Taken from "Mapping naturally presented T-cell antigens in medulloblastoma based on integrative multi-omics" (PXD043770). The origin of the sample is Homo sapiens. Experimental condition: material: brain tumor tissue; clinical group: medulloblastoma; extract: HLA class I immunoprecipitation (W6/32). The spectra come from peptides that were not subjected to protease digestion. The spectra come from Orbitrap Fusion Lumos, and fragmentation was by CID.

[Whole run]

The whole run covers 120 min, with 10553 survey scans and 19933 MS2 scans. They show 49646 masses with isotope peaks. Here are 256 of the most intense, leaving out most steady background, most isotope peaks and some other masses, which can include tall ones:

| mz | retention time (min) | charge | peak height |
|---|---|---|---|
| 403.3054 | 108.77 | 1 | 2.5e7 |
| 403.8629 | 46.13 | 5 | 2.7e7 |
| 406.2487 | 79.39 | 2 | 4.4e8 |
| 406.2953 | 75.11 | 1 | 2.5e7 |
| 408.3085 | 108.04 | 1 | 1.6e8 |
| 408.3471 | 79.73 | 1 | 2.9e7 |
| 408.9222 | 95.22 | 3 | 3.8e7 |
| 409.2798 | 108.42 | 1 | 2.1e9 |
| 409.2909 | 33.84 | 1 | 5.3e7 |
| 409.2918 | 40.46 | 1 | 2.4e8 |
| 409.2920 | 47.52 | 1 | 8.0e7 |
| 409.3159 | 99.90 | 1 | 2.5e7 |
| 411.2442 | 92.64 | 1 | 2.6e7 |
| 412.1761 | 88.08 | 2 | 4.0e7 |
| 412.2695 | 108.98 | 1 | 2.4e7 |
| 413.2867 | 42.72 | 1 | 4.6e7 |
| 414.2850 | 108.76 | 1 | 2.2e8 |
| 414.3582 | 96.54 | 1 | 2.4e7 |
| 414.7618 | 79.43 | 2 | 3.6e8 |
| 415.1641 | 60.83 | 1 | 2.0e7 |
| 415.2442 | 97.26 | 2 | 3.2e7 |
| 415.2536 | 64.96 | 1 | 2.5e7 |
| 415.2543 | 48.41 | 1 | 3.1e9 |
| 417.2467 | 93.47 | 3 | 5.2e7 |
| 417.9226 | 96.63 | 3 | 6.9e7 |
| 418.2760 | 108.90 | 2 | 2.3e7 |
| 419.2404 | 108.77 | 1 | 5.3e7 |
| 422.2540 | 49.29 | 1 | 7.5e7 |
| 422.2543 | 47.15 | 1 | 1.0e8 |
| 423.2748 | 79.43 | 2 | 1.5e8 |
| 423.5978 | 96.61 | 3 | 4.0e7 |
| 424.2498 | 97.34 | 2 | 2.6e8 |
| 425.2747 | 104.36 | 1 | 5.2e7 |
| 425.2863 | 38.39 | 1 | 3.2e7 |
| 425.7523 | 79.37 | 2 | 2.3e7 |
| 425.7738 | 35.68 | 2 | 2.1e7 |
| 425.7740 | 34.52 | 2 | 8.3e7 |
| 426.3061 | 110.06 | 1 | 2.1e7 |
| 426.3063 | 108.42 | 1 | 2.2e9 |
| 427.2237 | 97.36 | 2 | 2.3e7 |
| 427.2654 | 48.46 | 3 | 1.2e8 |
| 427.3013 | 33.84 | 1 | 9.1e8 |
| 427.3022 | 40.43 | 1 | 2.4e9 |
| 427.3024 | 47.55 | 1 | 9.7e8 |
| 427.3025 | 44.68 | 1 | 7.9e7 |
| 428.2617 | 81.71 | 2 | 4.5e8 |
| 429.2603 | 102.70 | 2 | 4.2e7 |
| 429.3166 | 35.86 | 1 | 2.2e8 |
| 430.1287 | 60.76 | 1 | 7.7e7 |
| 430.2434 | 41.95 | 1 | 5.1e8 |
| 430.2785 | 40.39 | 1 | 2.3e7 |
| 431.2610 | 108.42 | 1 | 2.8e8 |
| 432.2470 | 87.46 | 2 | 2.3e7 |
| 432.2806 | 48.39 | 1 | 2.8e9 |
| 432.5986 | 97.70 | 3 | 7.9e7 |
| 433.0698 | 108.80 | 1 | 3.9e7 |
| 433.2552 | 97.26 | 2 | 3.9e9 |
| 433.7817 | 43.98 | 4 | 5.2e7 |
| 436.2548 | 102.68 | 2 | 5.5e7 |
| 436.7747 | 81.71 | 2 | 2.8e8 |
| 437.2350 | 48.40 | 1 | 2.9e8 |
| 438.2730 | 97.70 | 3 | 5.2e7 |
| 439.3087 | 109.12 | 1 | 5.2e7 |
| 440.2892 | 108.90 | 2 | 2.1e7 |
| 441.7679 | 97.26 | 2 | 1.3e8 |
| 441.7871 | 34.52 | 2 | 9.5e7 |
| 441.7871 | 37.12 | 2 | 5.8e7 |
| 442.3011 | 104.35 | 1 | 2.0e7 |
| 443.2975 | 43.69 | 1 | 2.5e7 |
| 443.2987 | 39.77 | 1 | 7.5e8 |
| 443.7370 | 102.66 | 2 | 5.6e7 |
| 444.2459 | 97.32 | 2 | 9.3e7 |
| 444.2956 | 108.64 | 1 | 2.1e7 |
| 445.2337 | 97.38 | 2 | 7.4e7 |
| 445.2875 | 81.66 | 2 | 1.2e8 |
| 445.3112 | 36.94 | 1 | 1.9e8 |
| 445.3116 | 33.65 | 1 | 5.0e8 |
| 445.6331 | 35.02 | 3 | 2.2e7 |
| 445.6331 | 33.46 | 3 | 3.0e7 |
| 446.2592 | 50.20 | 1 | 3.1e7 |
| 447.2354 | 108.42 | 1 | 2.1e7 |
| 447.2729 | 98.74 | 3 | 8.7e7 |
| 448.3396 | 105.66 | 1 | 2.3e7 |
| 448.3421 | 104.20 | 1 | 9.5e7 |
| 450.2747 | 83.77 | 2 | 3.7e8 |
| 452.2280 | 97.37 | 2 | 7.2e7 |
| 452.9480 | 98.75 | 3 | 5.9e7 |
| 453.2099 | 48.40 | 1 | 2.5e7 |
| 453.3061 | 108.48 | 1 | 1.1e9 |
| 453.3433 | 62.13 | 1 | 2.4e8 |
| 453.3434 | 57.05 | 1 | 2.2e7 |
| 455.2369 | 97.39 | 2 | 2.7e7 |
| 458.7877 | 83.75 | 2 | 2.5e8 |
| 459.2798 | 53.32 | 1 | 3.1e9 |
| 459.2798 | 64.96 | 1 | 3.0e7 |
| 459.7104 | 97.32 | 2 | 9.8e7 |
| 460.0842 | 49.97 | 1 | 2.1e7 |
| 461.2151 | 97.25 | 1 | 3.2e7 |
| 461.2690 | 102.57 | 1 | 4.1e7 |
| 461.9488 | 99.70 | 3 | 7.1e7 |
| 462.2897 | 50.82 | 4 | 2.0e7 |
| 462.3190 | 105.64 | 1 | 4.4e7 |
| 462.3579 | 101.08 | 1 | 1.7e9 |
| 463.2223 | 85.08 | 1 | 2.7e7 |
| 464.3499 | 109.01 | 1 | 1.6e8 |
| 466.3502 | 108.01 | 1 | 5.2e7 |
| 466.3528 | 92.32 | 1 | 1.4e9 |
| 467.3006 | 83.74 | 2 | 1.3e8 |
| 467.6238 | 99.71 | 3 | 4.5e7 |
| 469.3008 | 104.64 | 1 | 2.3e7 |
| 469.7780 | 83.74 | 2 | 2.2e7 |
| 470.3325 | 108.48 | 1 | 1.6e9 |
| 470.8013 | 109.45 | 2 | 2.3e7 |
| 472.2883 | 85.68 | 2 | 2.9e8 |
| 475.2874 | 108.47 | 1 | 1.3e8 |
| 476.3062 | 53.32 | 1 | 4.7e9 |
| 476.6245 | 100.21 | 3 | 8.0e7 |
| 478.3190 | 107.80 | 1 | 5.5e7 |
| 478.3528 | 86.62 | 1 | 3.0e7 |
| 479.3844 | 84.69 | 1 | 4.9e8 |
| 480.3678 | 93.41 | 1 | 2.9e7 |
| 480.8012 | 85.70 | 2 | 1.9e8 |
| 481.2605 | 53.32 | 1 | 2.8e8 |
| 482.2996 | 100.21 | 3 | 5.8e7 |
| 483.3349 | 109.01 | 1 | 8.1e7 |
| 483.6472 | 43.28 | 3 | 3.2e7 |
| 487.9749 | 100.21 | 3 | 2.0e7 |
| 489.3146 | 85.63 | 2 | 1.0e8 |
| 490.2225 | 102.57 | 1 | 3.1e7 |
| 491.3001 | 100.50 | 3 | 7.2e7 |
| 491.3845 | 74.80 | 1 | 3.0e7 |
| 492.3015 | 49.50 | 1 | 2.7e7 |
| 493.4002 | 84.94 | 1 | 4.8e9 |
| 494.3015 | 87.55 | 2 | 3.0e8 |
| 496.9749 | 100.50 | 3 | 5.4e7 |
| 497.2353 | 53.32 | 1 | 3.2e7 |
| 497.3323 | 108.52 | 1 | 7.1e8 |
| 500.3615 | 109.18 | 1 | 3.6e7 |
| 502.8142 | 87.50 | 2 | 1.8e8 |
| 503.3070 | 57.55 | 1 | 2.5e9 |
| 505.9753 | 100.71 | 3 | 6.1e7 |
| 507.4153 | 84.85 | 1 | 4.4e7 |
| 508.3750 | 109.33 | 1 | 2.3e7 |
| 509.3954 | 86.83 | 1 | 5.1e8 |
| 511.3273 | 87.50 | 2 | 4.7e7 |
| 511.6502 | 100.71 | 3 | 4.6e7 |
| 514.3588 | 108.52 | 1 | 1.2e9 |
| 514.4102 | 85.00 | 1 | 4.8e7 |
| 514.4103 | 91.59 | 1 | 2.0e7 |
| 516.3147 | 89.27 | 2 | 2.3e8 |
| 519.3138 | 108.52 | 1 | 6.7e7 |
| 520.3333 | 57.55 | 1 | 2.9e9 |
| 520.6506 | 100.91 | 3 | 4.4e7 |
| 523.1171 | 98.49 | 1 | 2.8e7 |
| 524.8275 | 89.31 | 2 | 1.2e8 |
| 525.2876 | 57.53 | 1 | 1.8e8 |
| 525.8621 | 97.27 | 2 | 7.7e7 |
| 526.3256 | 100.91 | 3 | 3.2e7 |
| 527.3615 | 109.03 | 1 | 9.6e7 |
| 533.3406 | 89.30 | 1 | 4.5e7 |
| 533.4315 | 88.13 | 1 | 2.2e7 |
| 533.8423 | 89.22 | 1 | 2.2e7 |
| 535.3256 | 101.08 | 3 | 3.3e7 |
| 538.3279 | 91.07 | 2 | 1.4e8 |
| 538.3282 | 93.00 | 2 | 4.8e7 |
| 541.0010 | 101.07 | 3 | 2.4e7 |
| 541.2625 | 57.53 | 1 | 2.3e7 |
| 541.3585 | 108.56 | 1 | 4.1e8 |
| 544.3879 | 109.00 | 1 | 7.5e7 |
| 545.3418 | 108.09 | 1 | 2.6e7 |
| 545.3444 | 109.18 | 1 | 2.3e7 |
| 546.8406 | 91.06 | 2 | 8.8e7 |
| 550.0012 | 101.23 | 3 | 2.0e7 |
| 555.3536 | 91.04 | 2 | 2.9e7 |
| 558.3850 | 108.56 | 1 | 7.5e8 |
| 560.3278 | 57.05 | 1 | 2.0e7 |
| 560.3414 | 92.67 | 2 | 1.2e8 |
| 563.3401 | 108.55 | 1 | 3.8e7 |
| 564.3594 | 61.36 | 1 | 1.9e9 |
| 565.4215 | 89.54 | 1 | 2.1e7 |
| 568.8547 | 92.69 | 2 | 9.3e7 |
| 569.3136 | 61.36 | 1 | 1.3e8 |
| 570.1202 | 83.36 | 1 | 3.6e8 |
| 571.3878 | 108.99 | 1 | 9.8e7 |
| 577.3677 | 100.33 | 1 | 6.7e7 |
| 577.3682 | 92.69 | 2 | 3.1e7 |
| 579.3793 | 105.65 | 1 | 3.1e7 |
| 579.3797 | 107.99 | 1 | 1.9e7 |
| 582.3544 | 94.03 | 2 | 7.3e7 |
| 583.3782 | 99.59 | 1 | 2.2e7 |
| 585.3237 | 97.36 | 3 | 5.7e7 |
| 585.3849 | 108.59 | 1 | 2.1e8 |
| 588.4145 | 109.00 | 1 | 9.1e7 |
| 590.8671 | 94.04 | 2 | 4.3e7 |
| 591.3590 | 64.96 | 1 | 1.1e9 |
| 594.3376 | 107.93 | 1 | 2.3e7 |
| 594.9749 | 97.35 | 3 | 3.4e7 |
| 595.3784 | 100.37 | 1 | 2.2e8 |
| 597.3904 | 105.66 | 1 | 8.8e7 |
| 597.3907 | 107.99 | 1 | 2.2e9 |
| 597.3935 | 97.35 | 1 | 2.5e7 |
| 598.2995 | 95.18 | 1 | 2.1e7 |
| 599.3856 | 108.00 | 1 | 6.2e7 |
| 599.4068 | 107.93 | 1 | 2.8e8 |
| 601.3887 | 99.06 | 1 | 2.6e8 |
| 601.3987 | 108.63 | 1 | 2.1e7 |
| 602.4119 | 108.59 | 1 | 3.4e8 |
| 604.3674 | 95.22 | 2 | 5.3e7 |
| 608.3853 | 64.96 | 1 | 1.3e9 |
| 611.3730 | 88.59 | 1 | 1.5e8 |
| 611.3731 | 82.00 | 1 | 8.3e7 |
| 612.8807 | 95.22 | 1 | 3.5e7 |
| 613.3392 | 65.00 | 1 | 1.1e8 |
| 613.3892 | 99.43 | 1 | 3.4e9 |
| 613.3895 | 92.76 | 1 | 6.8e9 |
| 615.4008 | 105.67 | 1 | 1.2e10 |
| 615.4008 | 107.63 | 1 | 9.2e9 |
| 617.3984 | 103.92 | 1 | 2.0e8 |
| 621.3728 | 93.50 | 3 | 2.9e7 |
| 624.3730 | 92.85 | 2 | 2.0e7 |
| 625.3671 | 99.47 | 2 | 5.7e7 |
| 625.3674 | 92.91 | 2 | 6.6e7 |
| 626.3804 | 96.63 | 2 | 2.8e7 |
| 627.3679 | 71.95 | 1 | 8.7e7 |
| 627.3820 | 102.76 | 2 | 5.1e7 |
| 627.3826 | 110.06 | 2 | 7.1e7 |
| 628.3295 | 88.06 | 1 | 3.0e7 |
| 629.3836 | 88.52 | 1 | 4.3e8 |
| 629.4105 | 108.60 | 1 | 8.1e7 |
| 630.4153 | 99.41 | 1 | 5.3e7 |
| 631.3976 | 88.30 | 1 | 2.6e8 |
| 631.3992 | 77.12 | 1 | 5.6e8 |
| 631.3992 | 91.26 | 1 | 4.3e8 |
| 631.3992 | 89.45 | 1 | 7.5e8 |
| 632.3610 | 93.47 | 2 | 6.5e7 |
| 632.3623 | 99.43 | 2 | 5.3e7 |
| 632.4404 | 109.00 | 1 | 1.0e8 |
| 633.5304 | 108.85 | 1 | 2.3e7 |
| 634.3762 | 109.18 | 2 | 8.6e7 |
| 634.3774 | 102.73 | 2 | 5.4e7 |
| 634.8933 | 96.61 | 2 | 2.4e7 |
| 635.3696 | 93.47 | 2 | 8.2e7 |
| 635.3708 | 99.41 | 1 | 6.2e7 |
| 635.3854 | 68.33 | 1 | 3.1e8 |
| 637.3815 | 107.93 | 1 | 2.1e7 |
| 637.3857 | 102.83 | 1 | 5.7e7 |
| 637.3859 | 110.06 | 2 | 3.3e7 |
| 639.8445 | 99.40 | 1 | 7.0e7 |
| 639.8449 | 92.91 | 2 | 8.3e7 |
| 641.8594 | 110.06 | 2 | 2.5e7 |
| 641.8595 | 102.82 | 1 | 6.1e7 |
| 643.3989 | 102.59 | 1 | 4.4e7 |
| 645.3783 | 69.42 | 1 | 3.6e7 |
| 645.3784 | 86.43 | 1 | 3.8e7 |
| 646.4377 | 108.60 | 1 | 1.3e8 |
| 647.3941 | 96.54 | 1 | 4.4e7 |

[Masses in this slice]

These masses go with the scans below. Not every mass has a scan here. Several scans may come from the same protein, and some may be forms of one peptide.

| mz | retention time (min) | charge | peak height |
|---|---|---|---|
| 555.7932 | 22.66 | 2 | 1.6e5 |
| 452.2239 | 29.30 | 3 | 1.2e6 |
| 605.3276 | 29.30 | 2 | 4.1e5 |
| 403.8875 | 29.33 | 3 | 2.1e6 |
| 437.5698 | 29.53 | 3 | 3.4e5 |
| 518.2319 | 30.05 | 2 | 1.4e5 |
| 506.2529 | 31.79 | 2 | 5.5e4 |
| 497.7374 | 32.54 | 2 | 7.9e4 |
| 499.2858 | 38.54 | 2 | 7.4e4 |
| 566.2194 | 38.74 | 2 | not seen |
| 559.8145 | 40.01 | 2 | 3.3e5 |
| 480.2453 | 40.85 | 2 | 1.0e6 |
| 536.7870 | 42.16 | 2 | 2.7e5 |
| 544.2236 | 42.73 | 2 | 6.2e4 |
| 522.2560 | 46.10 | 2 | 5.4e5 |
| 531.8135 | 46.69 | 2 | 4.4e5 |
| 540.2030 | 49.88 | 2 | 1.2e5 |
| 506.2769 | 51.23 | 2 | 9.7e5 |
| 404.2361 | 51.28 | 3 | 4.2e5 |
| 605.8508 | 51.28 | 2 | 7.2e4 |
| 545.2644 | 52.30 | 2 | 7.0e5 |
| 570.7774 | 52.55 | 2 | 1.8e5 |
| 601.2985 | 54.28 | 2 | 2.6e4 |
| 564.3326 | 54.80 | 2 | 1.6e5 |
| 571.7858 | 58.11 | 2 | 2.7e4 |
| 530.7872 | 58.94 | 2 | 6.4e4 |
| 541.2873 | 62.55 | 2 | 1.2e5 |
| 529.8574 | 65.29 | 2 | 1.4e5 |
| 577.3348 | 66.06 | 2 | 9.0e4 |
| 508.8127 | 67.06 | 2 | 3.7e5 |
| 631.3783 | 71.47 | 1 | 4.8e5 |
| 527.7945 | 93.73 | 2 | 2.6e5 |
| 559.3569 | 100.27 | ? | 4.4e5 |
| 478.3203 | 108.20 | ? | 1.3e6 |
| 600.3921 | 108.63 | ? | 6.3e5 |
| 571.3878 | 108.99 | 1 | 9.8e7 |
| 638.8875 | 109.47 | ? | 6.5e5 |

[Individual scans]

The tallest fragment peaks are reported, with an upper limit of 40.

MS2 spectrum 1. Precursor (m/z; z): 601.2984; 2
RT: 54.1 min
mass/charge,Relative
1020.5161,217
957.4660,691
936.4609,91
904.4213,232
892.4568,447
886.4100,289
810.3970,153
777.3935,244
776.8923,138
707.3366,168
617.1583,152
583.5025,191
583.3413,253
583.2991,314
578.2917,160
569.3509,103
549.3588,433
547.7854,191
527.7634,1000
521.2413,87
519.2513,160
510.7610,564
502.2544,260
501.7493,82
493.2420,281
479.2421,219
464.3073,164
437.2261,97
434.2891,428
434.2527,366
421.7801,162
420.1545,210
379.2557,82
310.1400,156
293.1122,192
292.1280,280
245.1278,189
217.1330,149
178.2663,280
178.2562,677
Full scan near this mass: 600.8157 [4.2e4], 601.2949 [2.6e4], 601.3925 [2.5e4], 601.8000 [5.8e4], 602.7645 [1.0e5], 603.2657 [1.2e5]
Proposed peptide: FPFEKGSVQY
Probability: 99%
Matched peaks:
mz,ion
527.7634,y9++
957.4660,y8+
510.7610,b9++
892.4568,b8+
493.2420,a4+
292.1280,y2-H2O+
479.2421,y8++
1020.5161,b9+
293.1122,y2-NH3+
245.1278,b2+
519.2513,y9-NH3++
310.1400,y2+
810.3970,y7+
217.1330,a2+
521.2413,b4+

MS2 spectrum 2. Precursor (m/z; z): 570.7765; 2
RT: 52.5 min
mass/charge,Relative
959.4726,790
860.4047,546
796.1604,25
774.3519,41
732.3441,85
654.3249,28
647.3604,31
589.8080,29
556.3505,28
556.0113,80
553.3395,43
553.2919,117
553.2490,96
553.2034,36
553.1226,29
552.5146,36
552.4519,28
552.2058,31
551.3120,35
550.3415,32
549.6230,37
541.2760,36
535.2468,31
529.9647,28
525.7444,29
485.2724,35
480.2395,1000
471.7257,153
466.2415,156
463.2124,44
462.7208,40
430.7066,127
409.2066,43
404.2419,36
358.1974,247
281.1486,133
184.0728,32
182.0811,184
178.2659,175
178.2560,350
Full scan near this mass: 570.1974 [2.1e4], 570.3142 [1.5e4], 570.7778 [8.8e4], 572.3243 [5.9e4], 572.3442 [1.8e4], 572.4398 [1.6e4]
Proposed peptide: NAFHVYQVY
Probability: 90%
Matched peaks:
mz,ion
480.2395,b8++
959.4726,b8+
860.4047,b7+
182.0811,y1+
471.7257,b8-NH3++
281.1486,y2+
430.7066,b7++
732.3441,b6+
409.2066,y3+

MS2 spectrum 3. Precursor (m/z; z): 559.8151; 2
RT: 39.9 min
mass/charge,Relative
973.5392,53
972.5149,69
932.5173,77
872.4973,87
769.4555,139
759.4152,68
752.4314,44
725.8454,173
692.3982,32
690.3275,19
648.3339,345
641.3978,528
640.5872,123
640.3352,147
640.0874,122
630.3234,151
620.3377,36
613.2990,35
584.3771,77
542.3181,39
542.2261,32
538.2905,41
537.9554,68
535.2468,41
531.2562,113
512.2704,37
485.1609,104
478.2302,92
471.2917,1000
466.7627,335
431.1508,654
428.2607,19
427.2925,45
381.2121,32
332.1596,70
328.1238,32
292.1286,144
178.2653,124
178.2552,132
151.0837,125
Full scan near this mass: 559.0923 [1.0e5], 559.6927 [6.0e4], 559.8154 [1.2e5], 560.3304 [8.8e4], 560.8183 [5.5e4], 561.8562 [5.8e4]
Proposed peptide: VSYQGLPVQK
Probability: 99%
Matched peaks:
mz,ion
471.2917,y4+
641.3978,y6+
648.3339,b6+
466.7627,y8++
630.3234,b6-H2O+
292.1286,YQ internal
769.4555,y7+
478.2302,b4+
932.5173,y8+
584.3771,y5+
332.1596,b3-H2O+
972.5149,b9+
752.4314,y7-NH3+
535.2468,b5+
620.3377,a6+

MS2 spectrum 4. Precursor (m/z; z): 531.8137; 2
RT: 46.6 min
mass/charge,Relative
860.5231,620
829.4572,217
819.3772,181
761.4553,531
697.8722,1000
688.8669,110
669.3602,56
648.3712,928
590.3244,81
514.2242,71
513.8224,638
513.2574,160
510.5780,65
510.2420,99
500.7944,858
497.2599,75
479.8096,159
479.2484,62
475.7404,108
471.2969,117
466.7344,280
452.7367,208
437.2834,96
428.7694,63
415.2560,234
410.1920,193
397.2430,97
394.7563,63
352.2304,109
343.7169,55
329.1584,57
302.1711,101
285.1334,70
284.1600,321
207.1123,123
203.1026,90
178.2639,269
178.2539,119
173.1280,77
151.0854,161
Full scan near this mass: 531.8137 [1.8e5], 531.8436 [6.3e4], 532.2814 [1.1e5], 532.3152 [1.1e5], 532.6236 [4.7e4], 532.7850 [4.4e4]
Proposed peptide: TTVLPLYQK
Probability: 90%
Matched peaks:
mz,ion
648.3712,y5+
860.5231,y7+
761.4553,y6+
284.1600,b3-H2O+
415.2560,b4+
302.1711,b3+
397.2430,b4-H2O+
203.1026,b2+

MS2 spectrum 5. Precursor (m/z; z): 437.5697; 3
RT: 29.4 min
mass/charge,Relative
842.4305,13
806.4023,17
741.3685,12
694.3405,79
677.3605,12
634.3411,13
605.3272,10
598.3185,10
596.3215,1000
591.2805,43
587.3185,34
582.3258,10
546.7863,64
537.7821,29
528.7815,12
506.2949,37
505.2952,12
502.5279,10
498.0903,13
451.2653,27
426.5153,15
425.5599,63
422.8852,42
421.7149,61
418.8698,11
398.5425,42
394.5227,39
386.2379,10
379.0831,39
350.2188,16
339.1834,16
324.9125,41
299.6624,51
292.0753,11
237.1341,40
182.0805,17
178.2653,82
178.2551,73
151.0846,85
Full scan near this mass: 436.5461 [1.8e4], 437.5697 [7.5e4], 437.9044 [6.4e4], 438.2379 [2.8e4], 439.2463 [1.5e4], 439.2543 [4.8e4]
Proposed peptide: VHLTPEEKSAVT
Probability: 99%
Matched peaks:
mz,ion
596.3215,b11++
546.7863,b10++
421.7149,y8-H2O++
237.1341,b2+
587.3185,b11-H2O++
537.7821,y10++
451.2653,b4+
806.4023,b7+
339.1834,b6++
350.2188,b3+
842.4305,y8-H2O+
634.3411,y6+
528.7815,y10-H2O++
677.3605,b6+
505.2952,y5+
386.2379,KSAV internal

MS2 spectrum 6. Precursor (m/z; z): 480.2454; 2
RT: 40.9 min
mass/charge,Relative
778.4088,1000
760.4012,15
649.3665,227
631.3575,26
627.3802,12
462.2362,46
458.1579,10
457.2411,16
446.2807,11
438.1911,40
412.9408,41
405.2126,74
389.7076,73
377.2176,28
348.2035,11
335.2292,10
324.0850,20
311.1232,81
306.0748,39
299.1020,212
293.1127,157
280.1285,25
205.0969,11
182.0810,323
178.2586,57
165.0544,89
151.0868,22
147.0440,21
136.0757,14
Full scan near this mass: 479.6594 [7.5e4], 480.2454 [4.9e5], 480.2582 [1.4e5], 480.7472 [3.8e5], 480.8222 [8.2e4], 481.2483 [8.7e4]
Proposed peptide: HPITSIEY
Probability: 85%
Matched peaks:
mz,ion
778.4088,b7+
182.0810,y1+
649.3665,b6+
293.1127,y2-H2O+
311.1232,y2+
389.7076,b7++
631.3575,b6-H2O+
760.4012,b7-H2O+
136.0757,imm(Y)
348.2035,b3+

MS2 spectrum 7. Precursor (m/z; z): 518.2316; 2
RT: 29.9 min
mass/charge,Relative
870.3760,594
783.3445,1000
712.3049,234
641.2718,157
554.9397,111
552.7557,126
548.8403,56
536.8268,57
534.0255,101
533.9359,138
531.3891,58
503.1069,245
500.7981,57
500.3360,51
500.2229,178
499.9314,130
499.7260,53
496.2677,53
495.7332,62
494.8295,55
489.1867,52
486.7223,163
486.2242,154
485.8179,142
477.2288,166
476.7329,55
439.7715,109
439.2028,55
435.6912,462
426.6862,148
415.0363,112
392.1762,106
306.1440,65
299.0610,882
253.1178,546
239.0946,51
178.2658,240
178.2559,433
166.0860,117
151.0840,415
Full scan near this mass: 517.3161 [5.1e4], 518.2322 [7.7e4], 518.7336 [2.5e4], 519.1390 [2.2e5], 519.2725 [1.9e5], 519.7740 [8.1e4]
Proposed peptide: RYSSM[Oxidation]AASF
Probability: 95%
Matched peaks:
mz,ion
783.3445,b7+
870.3760,b8+
253.1178,y2+
435.6912,b8++
712.3049,b6+
641.2718,b5+
426.6862,b8-H2O++
166.0860,y1+
392.1762,b7++
306.1440,y3-H2O+

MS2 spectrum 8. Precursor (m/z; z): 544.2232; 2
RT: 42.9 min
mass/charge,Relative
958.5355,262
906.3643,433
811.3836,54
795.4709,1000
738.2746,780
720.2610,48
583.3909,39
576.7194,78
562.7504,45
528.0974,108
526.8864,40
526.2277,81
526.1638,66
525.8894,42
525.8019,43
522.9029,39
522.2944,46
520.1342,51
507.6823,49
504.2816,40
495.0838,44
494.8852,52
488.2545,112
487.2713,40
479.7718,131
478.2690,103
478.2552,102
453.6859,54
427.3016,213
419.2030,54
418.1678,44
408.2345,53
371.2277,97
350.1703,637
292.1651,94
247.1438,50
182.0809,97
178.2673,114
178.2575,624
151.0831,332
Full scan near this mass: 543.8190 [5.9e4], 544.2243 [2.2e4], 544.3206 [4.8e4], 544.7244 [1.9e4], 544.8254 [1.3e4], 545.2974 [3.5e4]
Proposed peptide: M[Oxidation]PADSGYPAY
Probability: 60%
Matched peaks:
mz,ion
738.2746,b7+
350.1703,y3+
906.3643,b9+
182.0809,y1+
720.2610,b7-H2O+

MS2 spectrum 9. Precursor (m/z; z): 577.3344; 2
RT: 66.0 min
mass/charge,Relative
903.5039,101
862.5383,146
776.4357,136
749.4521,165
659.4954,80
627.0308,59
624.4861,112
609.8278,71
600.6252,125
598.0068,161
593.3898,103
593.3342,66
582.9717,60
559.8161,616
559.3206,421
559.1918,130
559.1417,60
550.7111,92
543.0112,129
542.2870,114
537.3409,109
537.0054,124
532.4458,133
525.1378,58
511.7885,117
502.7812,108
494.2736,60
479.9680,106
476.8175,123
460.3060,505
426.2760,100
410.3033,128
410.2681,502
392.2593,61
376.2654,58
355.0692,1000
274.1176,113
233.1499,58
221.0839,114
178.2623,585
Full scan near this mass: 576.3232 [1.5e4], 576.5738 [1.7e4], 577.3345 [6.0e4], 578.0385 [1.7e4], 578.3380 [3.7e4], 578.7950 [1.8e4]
Proposed peptide: QYIKFLQTI
Probability: 90%
Matched peaks:
mz,ion
749.4521,y6+
862.5383,y7+
776.4357,b6-NH3+
511.7885,b8++
274.1176,b2-H2O+
502.7812,b8-H2O++
903.5039,b7-H2O+
233.1499,y2+

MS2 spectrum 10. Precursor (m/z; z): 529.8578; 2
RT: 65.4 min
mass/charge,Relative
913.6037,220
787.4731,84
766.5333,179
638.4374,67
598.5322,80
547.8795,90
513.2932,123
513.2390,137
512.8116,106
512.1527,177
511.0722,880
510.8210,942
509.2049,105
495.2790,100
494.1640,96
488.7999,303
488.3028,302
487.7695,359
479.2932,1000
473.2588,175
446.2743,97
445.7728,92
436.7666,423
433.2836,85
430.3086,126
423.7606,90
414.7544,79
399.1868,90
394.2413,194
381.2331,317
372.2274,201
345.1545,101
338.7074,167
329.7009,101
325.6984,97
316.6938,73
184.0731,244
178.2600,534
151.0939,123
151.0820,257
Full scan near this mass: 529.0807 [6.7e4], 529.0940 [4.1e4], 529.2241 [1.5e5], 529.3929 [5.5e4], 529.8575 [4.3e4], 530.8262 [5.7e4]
Proposed peptide: KPILKGKKF
Probability: 60%
Matched peaks:
mz,ion
479.2932,y4+
913.6037,y8-NH3+

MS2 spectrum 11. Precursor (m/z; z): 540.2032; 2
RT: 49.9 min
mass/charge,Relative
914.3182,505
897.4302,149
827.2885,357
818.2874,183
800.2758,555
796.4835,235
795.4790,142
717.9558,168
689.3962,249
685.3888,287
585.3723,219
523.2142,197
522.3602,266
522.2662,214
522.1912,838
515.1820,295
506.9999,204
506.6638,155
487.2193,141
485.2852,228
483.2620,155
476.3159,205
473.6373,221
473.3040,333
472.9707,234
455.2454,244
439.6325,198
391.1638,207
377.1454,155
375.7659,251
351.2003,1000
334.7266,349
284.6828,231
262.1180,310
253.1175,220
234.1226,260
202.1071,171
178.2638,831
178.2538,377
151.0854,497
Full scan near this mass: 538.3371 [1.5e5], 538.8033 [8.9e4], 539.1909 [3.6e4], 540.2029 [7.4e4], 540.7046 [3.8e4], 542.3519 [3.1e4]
Proposed peptide: NFDSTDM[Oxidation]SF
Probability: 99%
Matched peaks:
mz,ion
800.2758,y7-H2O+
914.3182,b8+
827.2885,b7+
262.1180,b2+
515.1820,y4+
234.1226,a2+
253.1175,y2+
818.2874,y7+
377.1454,b3+

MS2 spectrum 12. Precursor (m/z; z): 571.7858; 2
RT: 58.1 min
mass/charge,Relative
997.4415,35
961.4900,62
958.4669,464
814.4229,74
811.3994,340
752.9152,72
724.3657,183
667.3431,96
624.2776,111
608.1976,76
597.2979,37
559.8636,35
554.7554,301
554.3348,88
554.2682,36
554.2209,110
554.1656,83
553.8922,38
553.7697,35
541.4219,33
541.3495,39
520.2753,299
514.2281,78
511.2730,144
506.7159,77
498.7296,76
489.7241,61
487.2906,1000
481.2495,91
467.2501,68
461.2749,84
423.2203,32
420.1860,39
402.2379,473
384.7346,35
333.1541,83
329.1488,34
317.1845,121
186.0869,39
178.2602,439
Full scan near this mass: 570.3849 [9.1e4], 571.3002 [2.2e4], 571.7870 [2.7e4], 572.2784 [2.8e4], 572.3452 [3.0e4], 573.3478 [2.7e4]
Proposed peptide: GQFSGFPFEK-[Amidated]
Probability: 90%
Matched peaks:
mz,ion
624.2776,b6+
333.1541,b3+
420.1860,b4+
186.0869,b2+
997.4415,b9+

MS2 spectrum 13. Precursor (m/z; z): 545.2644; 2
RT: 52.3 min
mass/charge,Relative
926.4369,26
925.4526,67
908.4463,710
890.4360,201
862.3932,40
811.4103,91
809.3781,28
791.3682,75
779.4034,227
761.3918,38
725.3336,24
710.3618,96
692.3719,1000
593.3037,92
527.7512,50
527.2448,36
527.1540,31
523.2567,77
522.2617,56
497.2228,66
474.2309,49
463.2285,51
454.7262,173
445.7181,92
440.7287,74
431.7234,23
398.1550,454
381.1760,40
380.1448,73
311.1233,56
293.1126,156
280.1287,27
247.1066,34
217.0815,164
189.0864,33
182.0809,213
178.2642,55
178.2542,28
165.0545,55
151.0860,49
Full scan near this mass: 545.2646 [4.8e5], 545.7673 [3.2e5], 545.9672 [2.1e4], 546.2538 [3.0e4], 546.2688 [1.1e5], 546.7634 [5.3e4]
Proposed peptide: NIHDLVSEY
Probability: 99%
Matched peaks:
mz,ion
692.3719,b6+
908.4463,b8+
398.1550,y3+
779.4034,b7+
182.0809,y1+
890.4360,b8-H2O+
454.7262,b8++
217.0815,SE internal
293.1126,y2-H2O+
445.7181,b8-H2O++
593.3037,b5+
380.1448,y3-H2O+
497.2228,y4+
311.1233,y2+
862.3932,y7+
761.3918,b7-H2O+
189.0864,SE-CO internal
725.3336,y6+

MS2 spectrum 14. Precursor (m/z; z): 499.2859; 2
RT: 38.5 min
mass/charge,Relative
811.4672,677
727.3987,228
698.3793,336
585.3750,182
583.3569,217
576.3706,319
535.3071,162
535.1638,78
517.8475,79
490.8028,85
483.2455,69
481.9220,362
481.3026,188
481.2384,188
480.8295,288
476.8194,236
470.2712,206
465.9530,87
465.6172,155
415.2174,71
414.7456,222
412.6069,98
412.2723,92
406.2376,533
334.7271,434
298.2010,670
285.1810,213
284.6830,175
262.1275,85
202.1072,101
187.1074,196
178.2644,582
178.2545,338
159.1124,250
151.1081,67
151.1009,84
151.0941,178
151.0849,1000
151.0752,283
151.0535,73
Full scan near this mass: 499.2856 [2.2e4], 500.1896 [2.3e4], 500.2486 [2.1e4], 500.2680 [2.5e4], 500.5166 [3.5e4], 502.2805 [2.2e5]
Proposed peptide: SVLDLSVHK
Probability: 99%
Matched peaks:
mz,ion
811.4672,y7+
406.2376,y7++
698.3793,y6+
159.1124,a2+
583.3569,y5+
470.2712,y4+
187.1074,b2+
415.2174,b4+

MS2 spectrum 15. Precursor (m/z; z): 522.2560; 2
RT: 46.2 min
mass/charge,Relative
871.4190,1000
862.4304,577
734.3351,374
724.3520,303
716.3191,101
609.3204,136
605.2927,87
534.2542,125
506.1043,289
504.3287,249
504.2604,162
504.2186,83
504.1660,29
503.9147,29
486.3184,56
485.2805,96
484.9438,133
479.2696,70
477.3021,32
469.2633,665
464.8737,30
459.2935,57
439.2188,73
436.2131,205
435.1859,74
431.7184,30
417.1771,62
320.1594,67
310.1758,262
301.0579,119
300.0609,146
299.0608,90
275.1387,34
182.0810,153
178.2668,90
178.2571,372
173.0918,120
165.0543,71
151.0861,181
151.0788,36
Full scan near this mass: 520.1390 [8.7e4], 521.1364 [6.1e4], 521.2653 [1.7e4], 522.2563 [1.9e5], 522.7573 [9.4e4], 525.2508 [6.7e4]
Proposed peptide: TAFDVAEKY
Probability: 99%
Matched peaks:
mz,ion
871.4190,y7+
862.4304,b8+
734.3351,b7+
724.3520,y6+
310.1758,y2+
436.2131,y7++
182.0810,y1+
609.3204,y5+
534.2542,b5+
173.0918,b2+
716.3191,b7-H2O+
605.2927,b6+
435.1859,b4+
439.2188,y3+
320.1594,b3+
417.1771,b4-H2O+
431.7184,b8++

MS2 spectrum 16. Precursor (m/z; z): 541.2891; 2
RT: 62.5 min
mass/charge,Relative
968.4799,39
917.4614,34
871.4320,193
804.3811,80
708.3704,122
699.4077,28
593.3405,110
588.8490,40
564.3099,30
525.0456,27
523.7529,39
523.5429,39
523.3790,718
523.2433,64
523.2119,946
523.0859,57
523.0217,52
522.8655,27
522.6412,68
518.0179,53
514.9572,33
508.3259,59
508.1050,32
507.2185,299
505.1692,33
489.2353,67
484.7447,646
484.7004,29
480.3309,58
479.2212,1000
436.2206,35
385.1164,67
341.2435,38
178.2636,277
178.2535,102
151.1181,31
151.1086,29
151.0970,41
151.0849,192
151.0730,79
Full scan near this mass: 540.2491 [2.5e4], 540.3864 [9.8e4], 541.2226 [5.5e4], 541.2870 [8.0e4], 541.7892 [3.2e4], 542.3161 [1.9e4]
Proposed peptide: LPYDLWFK
Probability: 60%
Could also be: LPYDLRASF (prob. 30%)
The evidence is split between these peptides.
Matched peaks under the best match:
mz,ion
484.7447,y7++
871.4320,y6+
708.3704,y5+
593.3405,y4+
489.2353,b4+
968.4799,y7+
436.2206,y6++
917.4614,b7-H2O+

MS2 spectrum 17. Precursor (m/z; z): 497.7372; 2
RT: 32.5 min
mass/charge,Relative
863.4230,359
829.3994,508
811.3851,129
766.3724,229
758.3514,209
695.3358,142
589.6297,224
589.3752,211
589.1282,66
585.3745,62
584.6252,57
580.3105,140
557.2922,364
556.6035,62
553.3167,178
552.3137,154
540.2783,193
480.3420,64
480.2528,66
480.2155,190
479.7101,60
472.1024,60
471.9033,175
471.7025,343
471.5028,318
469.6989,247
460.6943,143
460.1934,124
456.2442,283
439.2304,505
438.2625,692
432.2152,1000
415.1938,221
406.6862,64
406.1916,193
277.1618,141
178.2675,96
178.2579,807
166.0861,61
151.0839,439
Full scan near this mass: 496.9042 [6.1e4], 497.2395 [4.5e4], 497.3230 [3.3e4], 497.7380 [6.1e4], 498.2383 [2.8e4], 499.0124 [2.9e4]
Proposed peptide: MPADTNKAF
Probability: 99%
Matched peaks:
mz,ion
432.2152,y8++
829.3994,b8+
863.4230,y8+
766.3724,y7+
415.1938,b8++
758.3514,b7+
406.1916,b8-H2O++
695.3358,y6+
580.3105,y5+
811.3851,b8-H2O+
406.6862,b8-NH3++
166.0861,y1+

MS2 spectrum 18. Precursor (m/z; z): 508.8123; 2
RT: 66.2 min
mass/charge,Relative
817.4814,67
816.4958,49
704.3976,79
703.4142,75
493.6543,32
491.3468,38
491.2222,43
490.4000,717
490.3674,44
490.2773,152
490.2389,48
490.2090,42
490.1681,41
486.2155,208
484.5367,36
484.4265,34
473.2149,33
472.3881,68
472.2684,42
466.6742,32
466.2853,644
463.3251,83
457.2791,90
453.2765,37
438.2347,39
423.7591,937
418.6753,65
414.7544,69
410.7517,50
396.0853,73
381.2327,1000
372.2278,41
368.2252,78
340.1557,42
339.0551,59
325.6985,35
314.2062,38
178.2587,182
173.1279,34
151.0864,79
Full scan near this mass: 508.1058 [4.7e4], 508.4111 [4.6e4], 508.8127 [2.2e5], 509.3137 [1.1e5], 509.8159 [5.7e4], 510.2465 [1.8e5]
Proposed peptide: none found

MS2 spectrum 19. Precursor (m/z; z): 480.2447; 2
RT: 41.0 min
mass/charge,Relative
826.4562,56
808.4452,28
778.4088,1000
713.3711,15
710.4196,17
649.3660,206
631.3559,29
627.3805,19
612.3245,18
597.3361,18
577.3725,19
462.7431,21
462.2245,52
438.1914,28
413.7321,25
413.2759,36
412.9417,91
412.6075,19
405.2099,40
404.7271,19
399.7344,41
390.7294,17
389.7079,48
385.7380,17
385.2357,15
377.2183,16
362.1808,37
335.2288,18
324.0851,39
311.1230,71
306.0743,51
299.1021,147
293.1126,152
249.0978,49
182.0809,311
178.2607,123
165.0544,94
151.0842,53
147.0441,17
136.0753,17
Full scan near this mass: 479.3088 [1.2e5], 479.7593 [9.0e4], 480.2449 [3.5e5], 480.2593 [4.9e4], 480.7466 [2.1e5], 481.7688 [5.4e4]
Same precursor as scan 6 and at about the same time. The peaks in common include scan 6's b6+, b7+, b7++, y1+ and y2+.
Proposed peptide: HPITSIEY
Probability: 85%
Matched peaks:
mz,ion
778.4088,b7+
182.0809,y1+
649.3660,b6+
293.1126,y2-H2O+
311.1230,y2+
389.7079,b7++
631.3559,b6-H2O+
136.0753,imm(Y)

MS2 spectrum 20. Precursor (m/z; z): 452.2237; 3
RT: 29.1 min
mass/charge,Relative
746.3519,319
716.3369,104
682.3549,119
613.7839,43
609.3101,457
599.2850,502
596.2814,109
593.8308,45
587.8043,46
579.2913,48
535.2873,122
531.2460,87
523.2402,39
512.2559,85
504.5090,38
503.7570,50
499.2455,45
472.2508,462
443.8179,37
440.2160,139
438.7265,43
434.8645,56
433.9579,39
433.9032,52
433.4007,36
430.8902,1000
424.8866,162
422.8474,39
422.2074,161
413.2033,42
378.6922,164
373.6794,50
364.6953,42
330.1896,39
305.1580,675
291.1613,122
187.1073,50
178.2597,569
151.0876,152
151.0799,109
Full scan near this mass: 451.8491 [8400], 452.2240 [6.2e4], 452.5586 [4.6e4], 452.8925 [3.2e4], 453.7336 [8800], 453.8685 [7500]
Proposed peptide: RVSEHFSAM[Oxidation]FK
Probability: 99%
Matched peaks:
mz,ion
430.8902,precursor-CH4SO+++
305.1580,b5++
599.2850,y5+
472.2508,b4+
609.3101,b5+
746.3519,y6+
378.6922,b6++
422.2074,b7++
535.2873,y5-CH4SO+
682.3549,y6-CH4SO+
531.2460,b9++
512.2559,y4+
187.1073,VS internal
373.6794,y6++
413.2033,b7-H2O++

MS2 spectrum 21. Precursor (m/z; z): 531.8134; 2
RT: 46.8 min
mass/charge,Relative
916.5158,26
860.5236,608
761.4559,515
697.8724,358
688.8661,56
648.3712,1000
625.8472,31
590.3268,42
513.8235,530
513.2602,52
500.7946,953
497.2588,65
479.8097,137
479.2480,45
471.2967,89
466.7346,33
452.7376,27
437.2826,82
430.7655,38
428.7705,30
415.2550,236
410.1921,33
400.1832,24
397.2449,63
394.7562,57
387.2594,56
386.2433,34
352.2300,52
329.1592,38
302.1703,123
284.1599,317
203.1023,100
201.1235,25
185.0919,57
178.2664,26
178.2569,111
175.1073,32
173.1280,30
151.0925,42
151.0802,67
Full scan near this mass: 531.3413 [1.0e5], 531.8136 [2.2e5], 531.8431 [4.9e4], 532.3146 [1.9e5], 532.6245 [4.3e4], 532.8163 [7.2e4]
The same precursor as scan 4 and at about the same time. Recurring here: scan 4's b2+, b3+, b4+, y5+, y6+ and y7+.
Proposed peptide: TTVLPLYQK
Probability: 99%
Matched peaks:
mz,ion
648.3712,y5+
860.5236,y7+
761.4559,y6+
284.1599,b3-H2O+
415.2550,b4+
302.1703,b3+
203.1023,b2+
397.2449,b4-H2O+
185.0919,b2-H2O+
387.2594,a4+
430.7655,y7++
175.1073,a2+
173.1280,TV-CO internal
916.5158,b8+
201.1235,TV internal

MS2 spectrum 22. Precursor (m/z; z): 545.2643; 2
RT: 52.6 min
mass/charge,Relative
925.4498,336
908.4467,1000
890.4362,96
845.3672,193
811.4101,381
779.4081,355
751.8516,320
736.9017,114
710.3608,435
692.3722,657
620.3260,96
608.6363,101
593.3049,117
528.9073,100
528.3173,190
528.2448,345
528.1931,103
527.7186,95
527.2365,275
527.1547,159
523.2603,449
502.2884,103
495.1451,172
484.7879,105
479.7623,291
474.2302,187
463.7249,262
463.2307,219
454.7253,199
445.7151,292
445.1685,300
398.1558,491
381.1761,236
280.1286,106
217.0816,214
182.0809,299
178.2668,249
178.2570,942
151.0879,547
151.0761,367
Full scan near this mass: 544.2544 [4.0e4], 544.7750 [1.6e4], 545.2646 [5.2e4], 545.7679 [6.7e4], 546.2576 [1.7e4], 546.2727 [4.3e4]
The same precursor as scan 13 and at about the same time. Recurring here: that scan's b5+, b6+, b7+, b8+, b8++, y1+ and y3+.
Proposed peptide: NIHDLVSEY
Probability: 98%
Matched peaks:
mz,ion
908.4467,b8+
692.3722,b6+
398.1558,y3+
779.4081,b7+
182.0809,y1+
454.7253,b8++
593.3049,b5+
890.4362,b8-H2O+

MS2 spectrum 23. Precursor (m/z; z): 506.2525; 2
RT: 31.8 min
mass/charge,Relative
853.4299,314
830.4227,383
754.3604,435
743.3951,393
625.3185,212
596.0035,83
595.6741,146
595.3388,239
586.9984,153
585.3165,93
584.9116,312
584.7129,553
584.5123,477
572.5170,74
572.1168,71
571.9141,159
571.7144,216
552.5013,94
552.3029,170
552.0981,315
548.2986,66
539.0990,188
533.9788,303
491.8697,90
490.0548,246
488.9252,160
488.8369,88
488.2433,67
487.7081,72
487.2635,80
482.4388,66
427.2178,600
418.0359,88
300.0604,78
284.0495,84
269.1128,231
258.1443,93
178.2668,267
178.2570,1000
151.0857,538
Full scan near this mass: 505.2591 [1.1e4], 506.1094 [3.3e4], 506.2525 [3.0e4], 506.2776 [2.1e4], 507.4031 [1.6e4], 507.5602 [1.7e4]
Proposed peptide: SAVEEKVSY
Probability: 99%
Matched peaks:
mz,ion
427.2178,y7++
754.3604,y6+
743.3951,b7+
830.4227,b8+
853.4299,y7+
269.1128,y2+
625.3185,y5+
258.1443,b3+

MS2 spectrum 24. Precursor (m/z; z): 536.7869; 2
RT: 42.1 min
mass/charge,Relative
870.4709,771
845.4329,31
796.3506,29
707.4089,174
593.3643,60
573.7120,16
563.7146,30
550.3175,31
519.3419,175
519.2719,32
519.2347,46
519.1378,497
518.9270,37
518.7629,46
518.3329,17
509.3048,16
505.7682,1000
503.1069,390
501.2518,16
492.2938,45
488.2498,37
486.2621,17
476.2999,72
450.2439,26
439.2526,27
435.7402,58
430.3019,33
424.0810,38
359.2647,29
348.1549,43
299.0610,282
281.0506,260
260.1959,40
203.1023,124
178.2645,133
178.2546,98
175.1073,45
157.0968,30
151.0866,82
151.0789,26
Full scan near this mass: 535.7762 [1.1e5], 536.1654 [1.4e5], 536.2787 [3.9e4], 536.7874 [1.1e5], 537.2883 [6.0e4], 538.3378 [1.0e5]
Proposed peptide: TTYNYAVLK
Probability: 99%
Matched peaks:
mz,ion
870.4709,y7+
707.4089,y6+
203.1023,b2+
593.3643,y5+
435.7402,y7++
175.1073,a2+
348.1549,b3-H2O+
260.1959,y2+
430.3019,y4+
796.3506,b7-NH3+
359.2647,y3+
486.2621,y8++

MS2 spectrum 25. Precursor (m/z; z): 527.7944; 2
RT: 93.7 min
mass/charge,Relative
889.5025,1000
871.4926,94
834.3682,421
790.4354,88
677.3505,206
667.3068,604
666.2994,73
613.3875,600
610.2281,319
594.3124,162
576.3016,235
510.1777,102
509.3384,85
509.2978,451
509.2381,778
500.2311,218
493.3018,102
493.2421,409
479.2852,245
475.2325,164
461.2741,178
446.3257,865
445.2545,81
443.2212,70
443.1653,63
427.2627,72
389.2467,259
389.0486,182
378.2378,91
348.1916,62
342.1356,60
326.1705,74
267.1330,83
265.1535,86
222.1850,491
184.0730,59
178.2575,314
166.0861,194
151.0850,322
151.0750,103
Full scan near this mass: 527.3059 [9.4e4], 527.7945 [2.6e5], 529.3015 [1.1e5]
Proposed peptide: AYILDTLVF
Probability: 99%
Matched peaks:
mz,ion
889.5025,b8+
479.2852,y4+
576.3016,b5+
677.3505,b6+
166.0861,y1+
461.2741,b4+
594.3124,y5+
871.4926,b8-H2O+
378.2378,y3+
790.4354,b7+
265.1535,y2+
348.1916,b3+

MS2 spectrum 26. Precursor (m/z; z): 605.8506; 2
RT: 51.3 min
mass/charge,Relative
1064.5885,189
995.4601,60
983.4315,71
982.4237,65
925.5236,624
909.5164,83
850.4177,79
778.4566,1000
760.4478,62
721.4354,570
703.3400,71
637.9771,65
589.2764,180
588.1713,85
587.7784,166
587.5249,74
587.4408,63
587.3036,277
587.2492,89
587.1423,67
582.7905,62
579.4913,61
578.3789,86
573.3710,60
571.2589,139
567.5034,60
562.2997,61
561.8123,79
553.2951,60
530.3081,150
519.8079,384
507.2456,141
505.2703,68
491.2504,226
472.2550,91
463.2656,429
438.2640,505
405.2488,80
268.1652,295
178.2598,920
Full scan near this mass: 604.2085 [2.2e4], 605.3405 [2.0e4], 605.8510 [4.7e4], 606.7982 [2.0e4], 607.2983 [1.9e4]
Proposed peptide: ATIFGPNLLHK
Probability: 99%
Matched peaks:
mz,ion
778.4566,y7+
925.5236,y8+
721.4354,y6+
463.2656,y8++
519.8079,y9++
268.1652,b3-H2O+
1064.5885,b10+
472.2550,b5-H2O+
909.5164,b9-H2O+

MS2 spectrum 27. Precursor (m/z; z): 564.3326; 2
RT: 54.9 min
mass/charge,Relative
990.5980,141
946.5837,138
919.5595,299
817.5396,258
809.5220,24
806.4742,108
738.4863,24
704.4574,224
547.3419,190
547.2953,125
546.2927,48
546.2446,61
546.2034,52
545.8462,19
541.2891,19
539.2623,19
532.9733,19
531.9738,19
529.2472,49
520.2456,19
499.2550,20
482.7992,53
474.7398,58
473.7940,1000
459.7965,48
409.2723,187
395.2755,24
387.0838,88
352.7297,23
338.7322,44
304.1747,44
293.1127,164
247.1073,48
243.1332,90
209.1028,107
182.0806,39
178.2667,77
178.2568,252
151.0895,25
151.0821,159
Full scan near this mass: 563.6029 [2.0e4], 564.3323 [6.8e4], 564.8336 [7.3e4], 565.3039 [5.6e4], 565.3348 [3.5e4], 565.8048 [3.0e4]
Proposed peptide: HAIRLLLEY
Probability: 99%
Matched peaks:
mz,ion
473.7940,b8++
919.5595,y7+
817.5396,b7+
704.4574,b6+
409.2723,b7++
293.1127,y2-H2O+
990.5980,y8+
946.5837,b8+
806.4742,y6+
209.1028,b2+
243.1332,LE internal
304.1747,b3-H2O+
182.0806,y1+
352.7297,b6++

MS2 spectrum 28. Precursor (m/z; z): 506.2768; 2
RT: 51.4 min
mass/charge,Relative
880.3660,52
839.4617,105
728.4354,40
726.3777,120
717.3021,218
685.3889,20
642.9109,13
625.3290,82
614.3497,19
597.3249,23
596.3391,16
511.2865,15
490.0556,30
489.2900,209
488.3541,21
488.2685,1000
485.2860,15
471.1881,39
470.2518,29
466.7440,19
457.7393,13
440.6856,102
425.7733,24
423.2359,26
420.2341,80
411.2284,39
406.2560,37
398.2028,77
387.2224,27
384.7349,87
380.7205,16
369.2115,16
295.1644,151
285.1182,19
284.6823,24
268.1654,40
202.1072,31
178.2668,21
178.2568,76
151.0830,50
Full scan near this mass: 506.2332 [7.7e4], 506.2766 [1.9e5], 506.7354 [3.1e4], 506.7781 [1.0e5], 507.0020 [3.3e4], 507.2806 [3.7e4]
Proposed peptide: ATLTNILEH
Probability: 99%
Matched peaks:
mz,ion
726.3777,y6+
839.4617,y7+
625.3290,y5+
420.2341,y7++
398.2028,y3+
268.1654,b3-H2O+
411.2284,y7-H2O++
387.2224,b4+
597.3249,b6-NH3+
285.1182,y2+
614.3497,b6+
369.2115,b4-H2O+
596.3391,b6-H2O+
511.2865,y4+

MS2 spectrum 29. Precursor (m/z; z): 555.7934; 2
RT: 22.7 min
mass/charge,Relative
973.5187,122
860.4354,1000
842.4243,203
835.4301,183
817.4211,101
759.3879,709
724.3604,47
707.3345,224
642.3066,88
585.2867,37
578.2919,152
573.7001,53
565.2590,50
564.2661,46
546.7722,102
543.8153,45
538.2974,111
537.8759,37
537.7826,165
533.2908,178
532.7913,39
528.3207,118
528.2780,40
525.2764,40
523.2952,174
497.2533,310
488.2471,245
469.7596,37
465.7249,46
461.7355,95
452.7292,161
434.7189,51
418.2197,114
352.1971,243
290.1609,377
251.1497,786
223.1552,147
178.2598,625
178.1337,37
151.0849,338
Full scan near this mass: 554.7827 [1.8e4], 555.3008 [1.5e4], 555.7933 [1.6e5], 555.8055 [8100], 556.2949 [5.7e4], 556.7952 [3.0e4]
Proposed peptide: HLTPEEKSAV
Probability: 99%
Matched peaks:
mz,ion
860.4354,y8+
251.1497,b2+
759.3879,y7+
497.2533,b9++
488.2471,b9-H2O++
352.1971,b3+
707.3345,b6+
842.4243,y8-H2O+
835.4301,b7+
533.2908,y5+
452.7292,b8-H2O++
578.2919,b5+
223.1552,a2+
973.5187,y9+
418.2197,b7++
817.4211,b7-H2O+
461.7355,b8++
642.3066,PEEKSA internal

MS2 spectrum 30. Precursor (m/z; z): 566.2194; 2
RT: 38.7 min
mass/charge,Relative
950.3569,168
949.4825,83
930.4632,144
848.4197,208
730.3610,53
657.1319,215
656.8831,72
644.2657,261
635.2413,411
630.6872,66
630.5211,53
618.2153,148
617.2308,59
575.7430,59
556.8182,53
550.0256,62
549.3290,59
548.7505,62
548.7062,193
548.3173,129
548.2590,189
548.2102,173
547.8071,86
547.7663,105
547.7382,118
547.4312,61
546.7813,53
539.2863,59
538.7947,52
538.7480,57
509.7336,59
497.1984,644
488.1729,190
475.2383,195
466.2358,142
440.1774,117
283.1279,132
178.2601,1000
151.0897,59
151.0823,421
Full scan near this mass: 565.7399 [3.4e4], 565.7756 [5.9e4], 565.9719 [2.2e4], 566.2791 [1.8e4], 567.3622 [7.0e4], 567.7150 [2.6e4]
Proposed peptide: NDGSNFGGGGSY
Probability: 90%
Matched peaks:
mz,ion
497.1984,y6+
635.2413,b6+
644.2657,y7+
488.1729,b5+
950.3569,b11+
618.2153,b6-NH3+
440.1774,y5+
617.2308,b6-H2O+

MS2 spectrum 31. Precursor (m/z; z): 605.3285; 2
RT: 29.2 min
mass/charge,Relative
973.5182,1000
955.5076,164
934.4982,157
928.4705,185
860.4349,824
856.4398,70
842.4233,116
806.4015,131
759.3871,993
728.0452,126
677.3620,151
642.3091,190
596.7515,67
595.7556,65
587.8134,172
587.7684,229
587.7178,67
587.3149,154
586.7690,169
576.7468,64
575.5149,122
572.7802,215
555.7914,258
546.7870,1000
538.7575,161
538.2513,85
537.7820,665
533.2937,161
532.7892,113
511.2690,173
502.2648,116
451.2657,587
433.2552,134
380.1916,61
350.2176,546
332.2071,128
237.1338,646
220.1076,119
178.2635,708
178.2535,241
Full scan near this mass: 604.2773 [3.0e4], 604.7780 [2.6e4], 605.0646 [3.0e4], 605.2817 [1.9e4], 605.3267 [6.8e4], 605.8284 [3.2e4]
Against scan 29, the neutral mass is about 99.07 Da heavier. Recurring here: scan 29's y5+, y7+, y8+ and y9+. Shifted by that mass: that scan's b2+ to 350.2176 (b3+ here), b3+ to 451.2657 (b4+ here), b5+ to 677.3620 (b6+ here), b6+ to 806.4015 (b7+ here), b7+ to 934.4982 (b8+ here).
Proposed peptide: VHLTPEEKSAV
Probability: 99%
Matched peaks:
mz,ion
546.7870,b10++
973.5182,y9+
759.3871,y7+
860.4349,y8+
537.7820,b10-H2O++
237.1338,b2+
451.2657,b4+
350.2176,b3+
555.7914,y10++
642.3091,PEEKSA internal
511.2690,b9++
955.5076,y9-H2O+
533.2937,y5+
934.4982,b8+
677.3620,b6+
433.2552,b4-H2O+
806.4015,b7+
332.2071,b3-H2O+
502.2648,b9-H2O++
842.4233,y8-H2O+

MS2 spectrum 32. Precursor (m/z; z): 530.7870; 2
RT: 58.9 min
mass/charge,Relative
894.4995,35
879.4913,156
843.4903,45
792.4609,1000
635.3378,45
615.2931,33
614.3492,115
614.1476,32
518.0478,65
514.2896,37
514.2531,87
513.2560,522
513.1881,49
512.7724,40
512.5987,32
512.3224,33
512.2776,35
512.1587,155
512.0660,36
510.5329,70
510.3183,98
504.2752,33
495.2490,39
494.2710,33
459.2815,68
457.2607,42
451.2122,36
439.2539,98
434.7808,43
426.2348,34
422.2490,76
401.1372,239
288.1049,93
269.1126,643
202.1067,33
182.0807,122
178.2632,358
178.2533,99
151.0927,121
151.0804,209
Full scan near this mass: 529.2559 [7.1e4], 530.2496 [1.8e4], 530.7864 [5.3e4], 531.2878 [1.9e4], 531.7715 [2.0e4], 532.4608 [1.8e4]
Proposed peptide: TPVQPLGVSY
Probability: 90%
Matched peaks:
mz,ion
792.4609,b8+
269.1126,y2+
879.4913,b9+
182.0807,y1+
635.3378,y6+
426.2348,b4+

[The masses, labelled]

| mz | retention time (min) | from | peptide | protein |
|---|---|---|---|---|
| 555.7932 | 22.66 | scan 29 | HLTPEEKSAV | HBB (or a close relative) |
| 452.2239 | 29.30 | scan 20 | RVSEHFSAM[Oxidation]FK | TUBB1 |
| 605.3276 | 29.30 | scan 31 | VHLTPEEKSAV | HBB (or a close relative) |
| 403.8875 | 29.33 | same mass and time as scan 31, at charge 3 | VHLTPEEKSAV | HBB (or a close relative) |
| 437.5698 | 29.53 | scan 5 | VHLTPEEKSAVT | HBB (or a close relative) |
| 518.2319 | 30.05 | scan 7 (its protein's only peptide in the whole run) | RYSSM[Oxidation]AASF | PDZK1IP1 (rests on one peptide) |
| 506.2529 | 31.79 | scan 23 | SAVEEKVSY | KIFBP |
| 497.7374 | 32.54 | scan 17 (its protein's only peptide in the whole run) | MPADTNKAF | EMC3 (rests on one peptide) |
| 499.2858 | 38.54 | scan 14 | SVLDLSVHK | PRDM2 |
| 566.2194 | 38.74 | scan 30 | NDGSNFGGGGSY | HNRNPA1L2 (or a close relative) |
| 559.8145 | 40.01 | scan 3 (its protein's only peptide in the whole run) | VSYQGLPVQK | LTBP1 (rests on one peptide) |
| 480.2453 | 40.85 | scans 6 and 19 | HPITSIEY | UNC13D |
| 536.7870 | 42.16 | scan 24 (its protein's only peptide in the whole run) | TTYNYAVLK | GPM6B (rests on one peptide) |
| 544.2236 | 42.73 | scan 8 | M[Oxidation]PADSGYPAY (uncertain) | ATP6V1A, if the peptide is right |
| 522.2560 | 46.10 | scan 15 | TAFDVAEKY | ACTN1 |
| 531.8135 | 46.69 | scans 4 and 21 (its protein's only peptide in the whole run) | TTVLPLYQK | KCNMB1 (rests on one peptide) |
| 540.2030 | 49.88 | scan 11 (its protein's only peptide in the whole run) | NFDSTDM[Oxidation]SF | HIDE1 (rests on one peptide) |
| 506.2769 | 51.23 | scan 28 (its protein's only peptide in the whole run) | ATLTNILEH | NLRC5 (rests on one peptide) |
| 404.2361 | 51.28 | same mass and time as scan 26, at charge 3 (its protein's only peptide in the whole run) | ATIFGPNLLHK | ARHGAP6 (rests on one peptide) |
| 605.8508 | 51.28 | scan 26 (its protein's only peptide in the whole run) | ATIFGPNLLHK | ARHGAP6 (rests on one peptide) |
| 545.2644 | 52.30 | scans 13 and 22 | NIHDLVSEY | TUBB1 |
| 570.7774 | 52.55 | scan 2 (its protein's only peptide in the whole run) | NAFHVYQVY | SNX29 (rests on one peptide) |
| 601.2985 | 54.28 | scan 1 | FPFEKGSVQY | DEK |
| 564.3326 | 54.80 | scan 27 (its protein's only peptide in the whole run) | HAIRLLLEY | GSTM4 (or a close relative) (rests on one peptide) |
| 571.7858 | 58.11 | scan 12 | GQFSGFPFEK-[Amidated] | DEK |
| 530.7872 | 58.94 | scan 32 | TPVQPLGVSY | SLCO3A1 |
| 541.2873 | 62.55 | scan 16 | LPYDLWFK (uncertain) | - |
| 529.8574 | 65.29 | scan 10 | KPILKGKKF (uncertain) | PRDM2, if the peptide is right |
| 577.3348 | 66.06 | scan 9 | QYIKFLQTI | ITPR1 |
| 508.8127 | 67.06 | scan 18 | unassigned | - |
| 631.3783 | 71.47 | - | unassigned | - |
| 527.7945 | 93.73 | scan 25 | AYILDTLVF | TNPO1 |
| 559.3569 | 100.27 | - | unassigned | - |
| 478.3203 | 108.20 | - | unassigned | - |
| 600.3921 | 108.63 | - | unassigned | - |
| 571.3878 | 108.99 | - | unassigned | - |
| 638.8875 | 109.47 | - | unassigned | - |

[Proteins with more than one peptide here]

- Scans 1 and 12: 2 peptides of Protein DEK (DEK, P35659). These scans cover residues 128-142 of its 375 residues.
- Scans 5, 29 and 31: 3 peptides of Hemoglobin subunit beta (HBB, P68871). These scans cover residues 2-13 of its 147 residues.
- Scans 13, 20 and 22: 2 peptides of Tubulin beta-1 chain (TUBB1, Q9H4B7). These scans cover residues 380-390 and 414-422 of its 451 residues.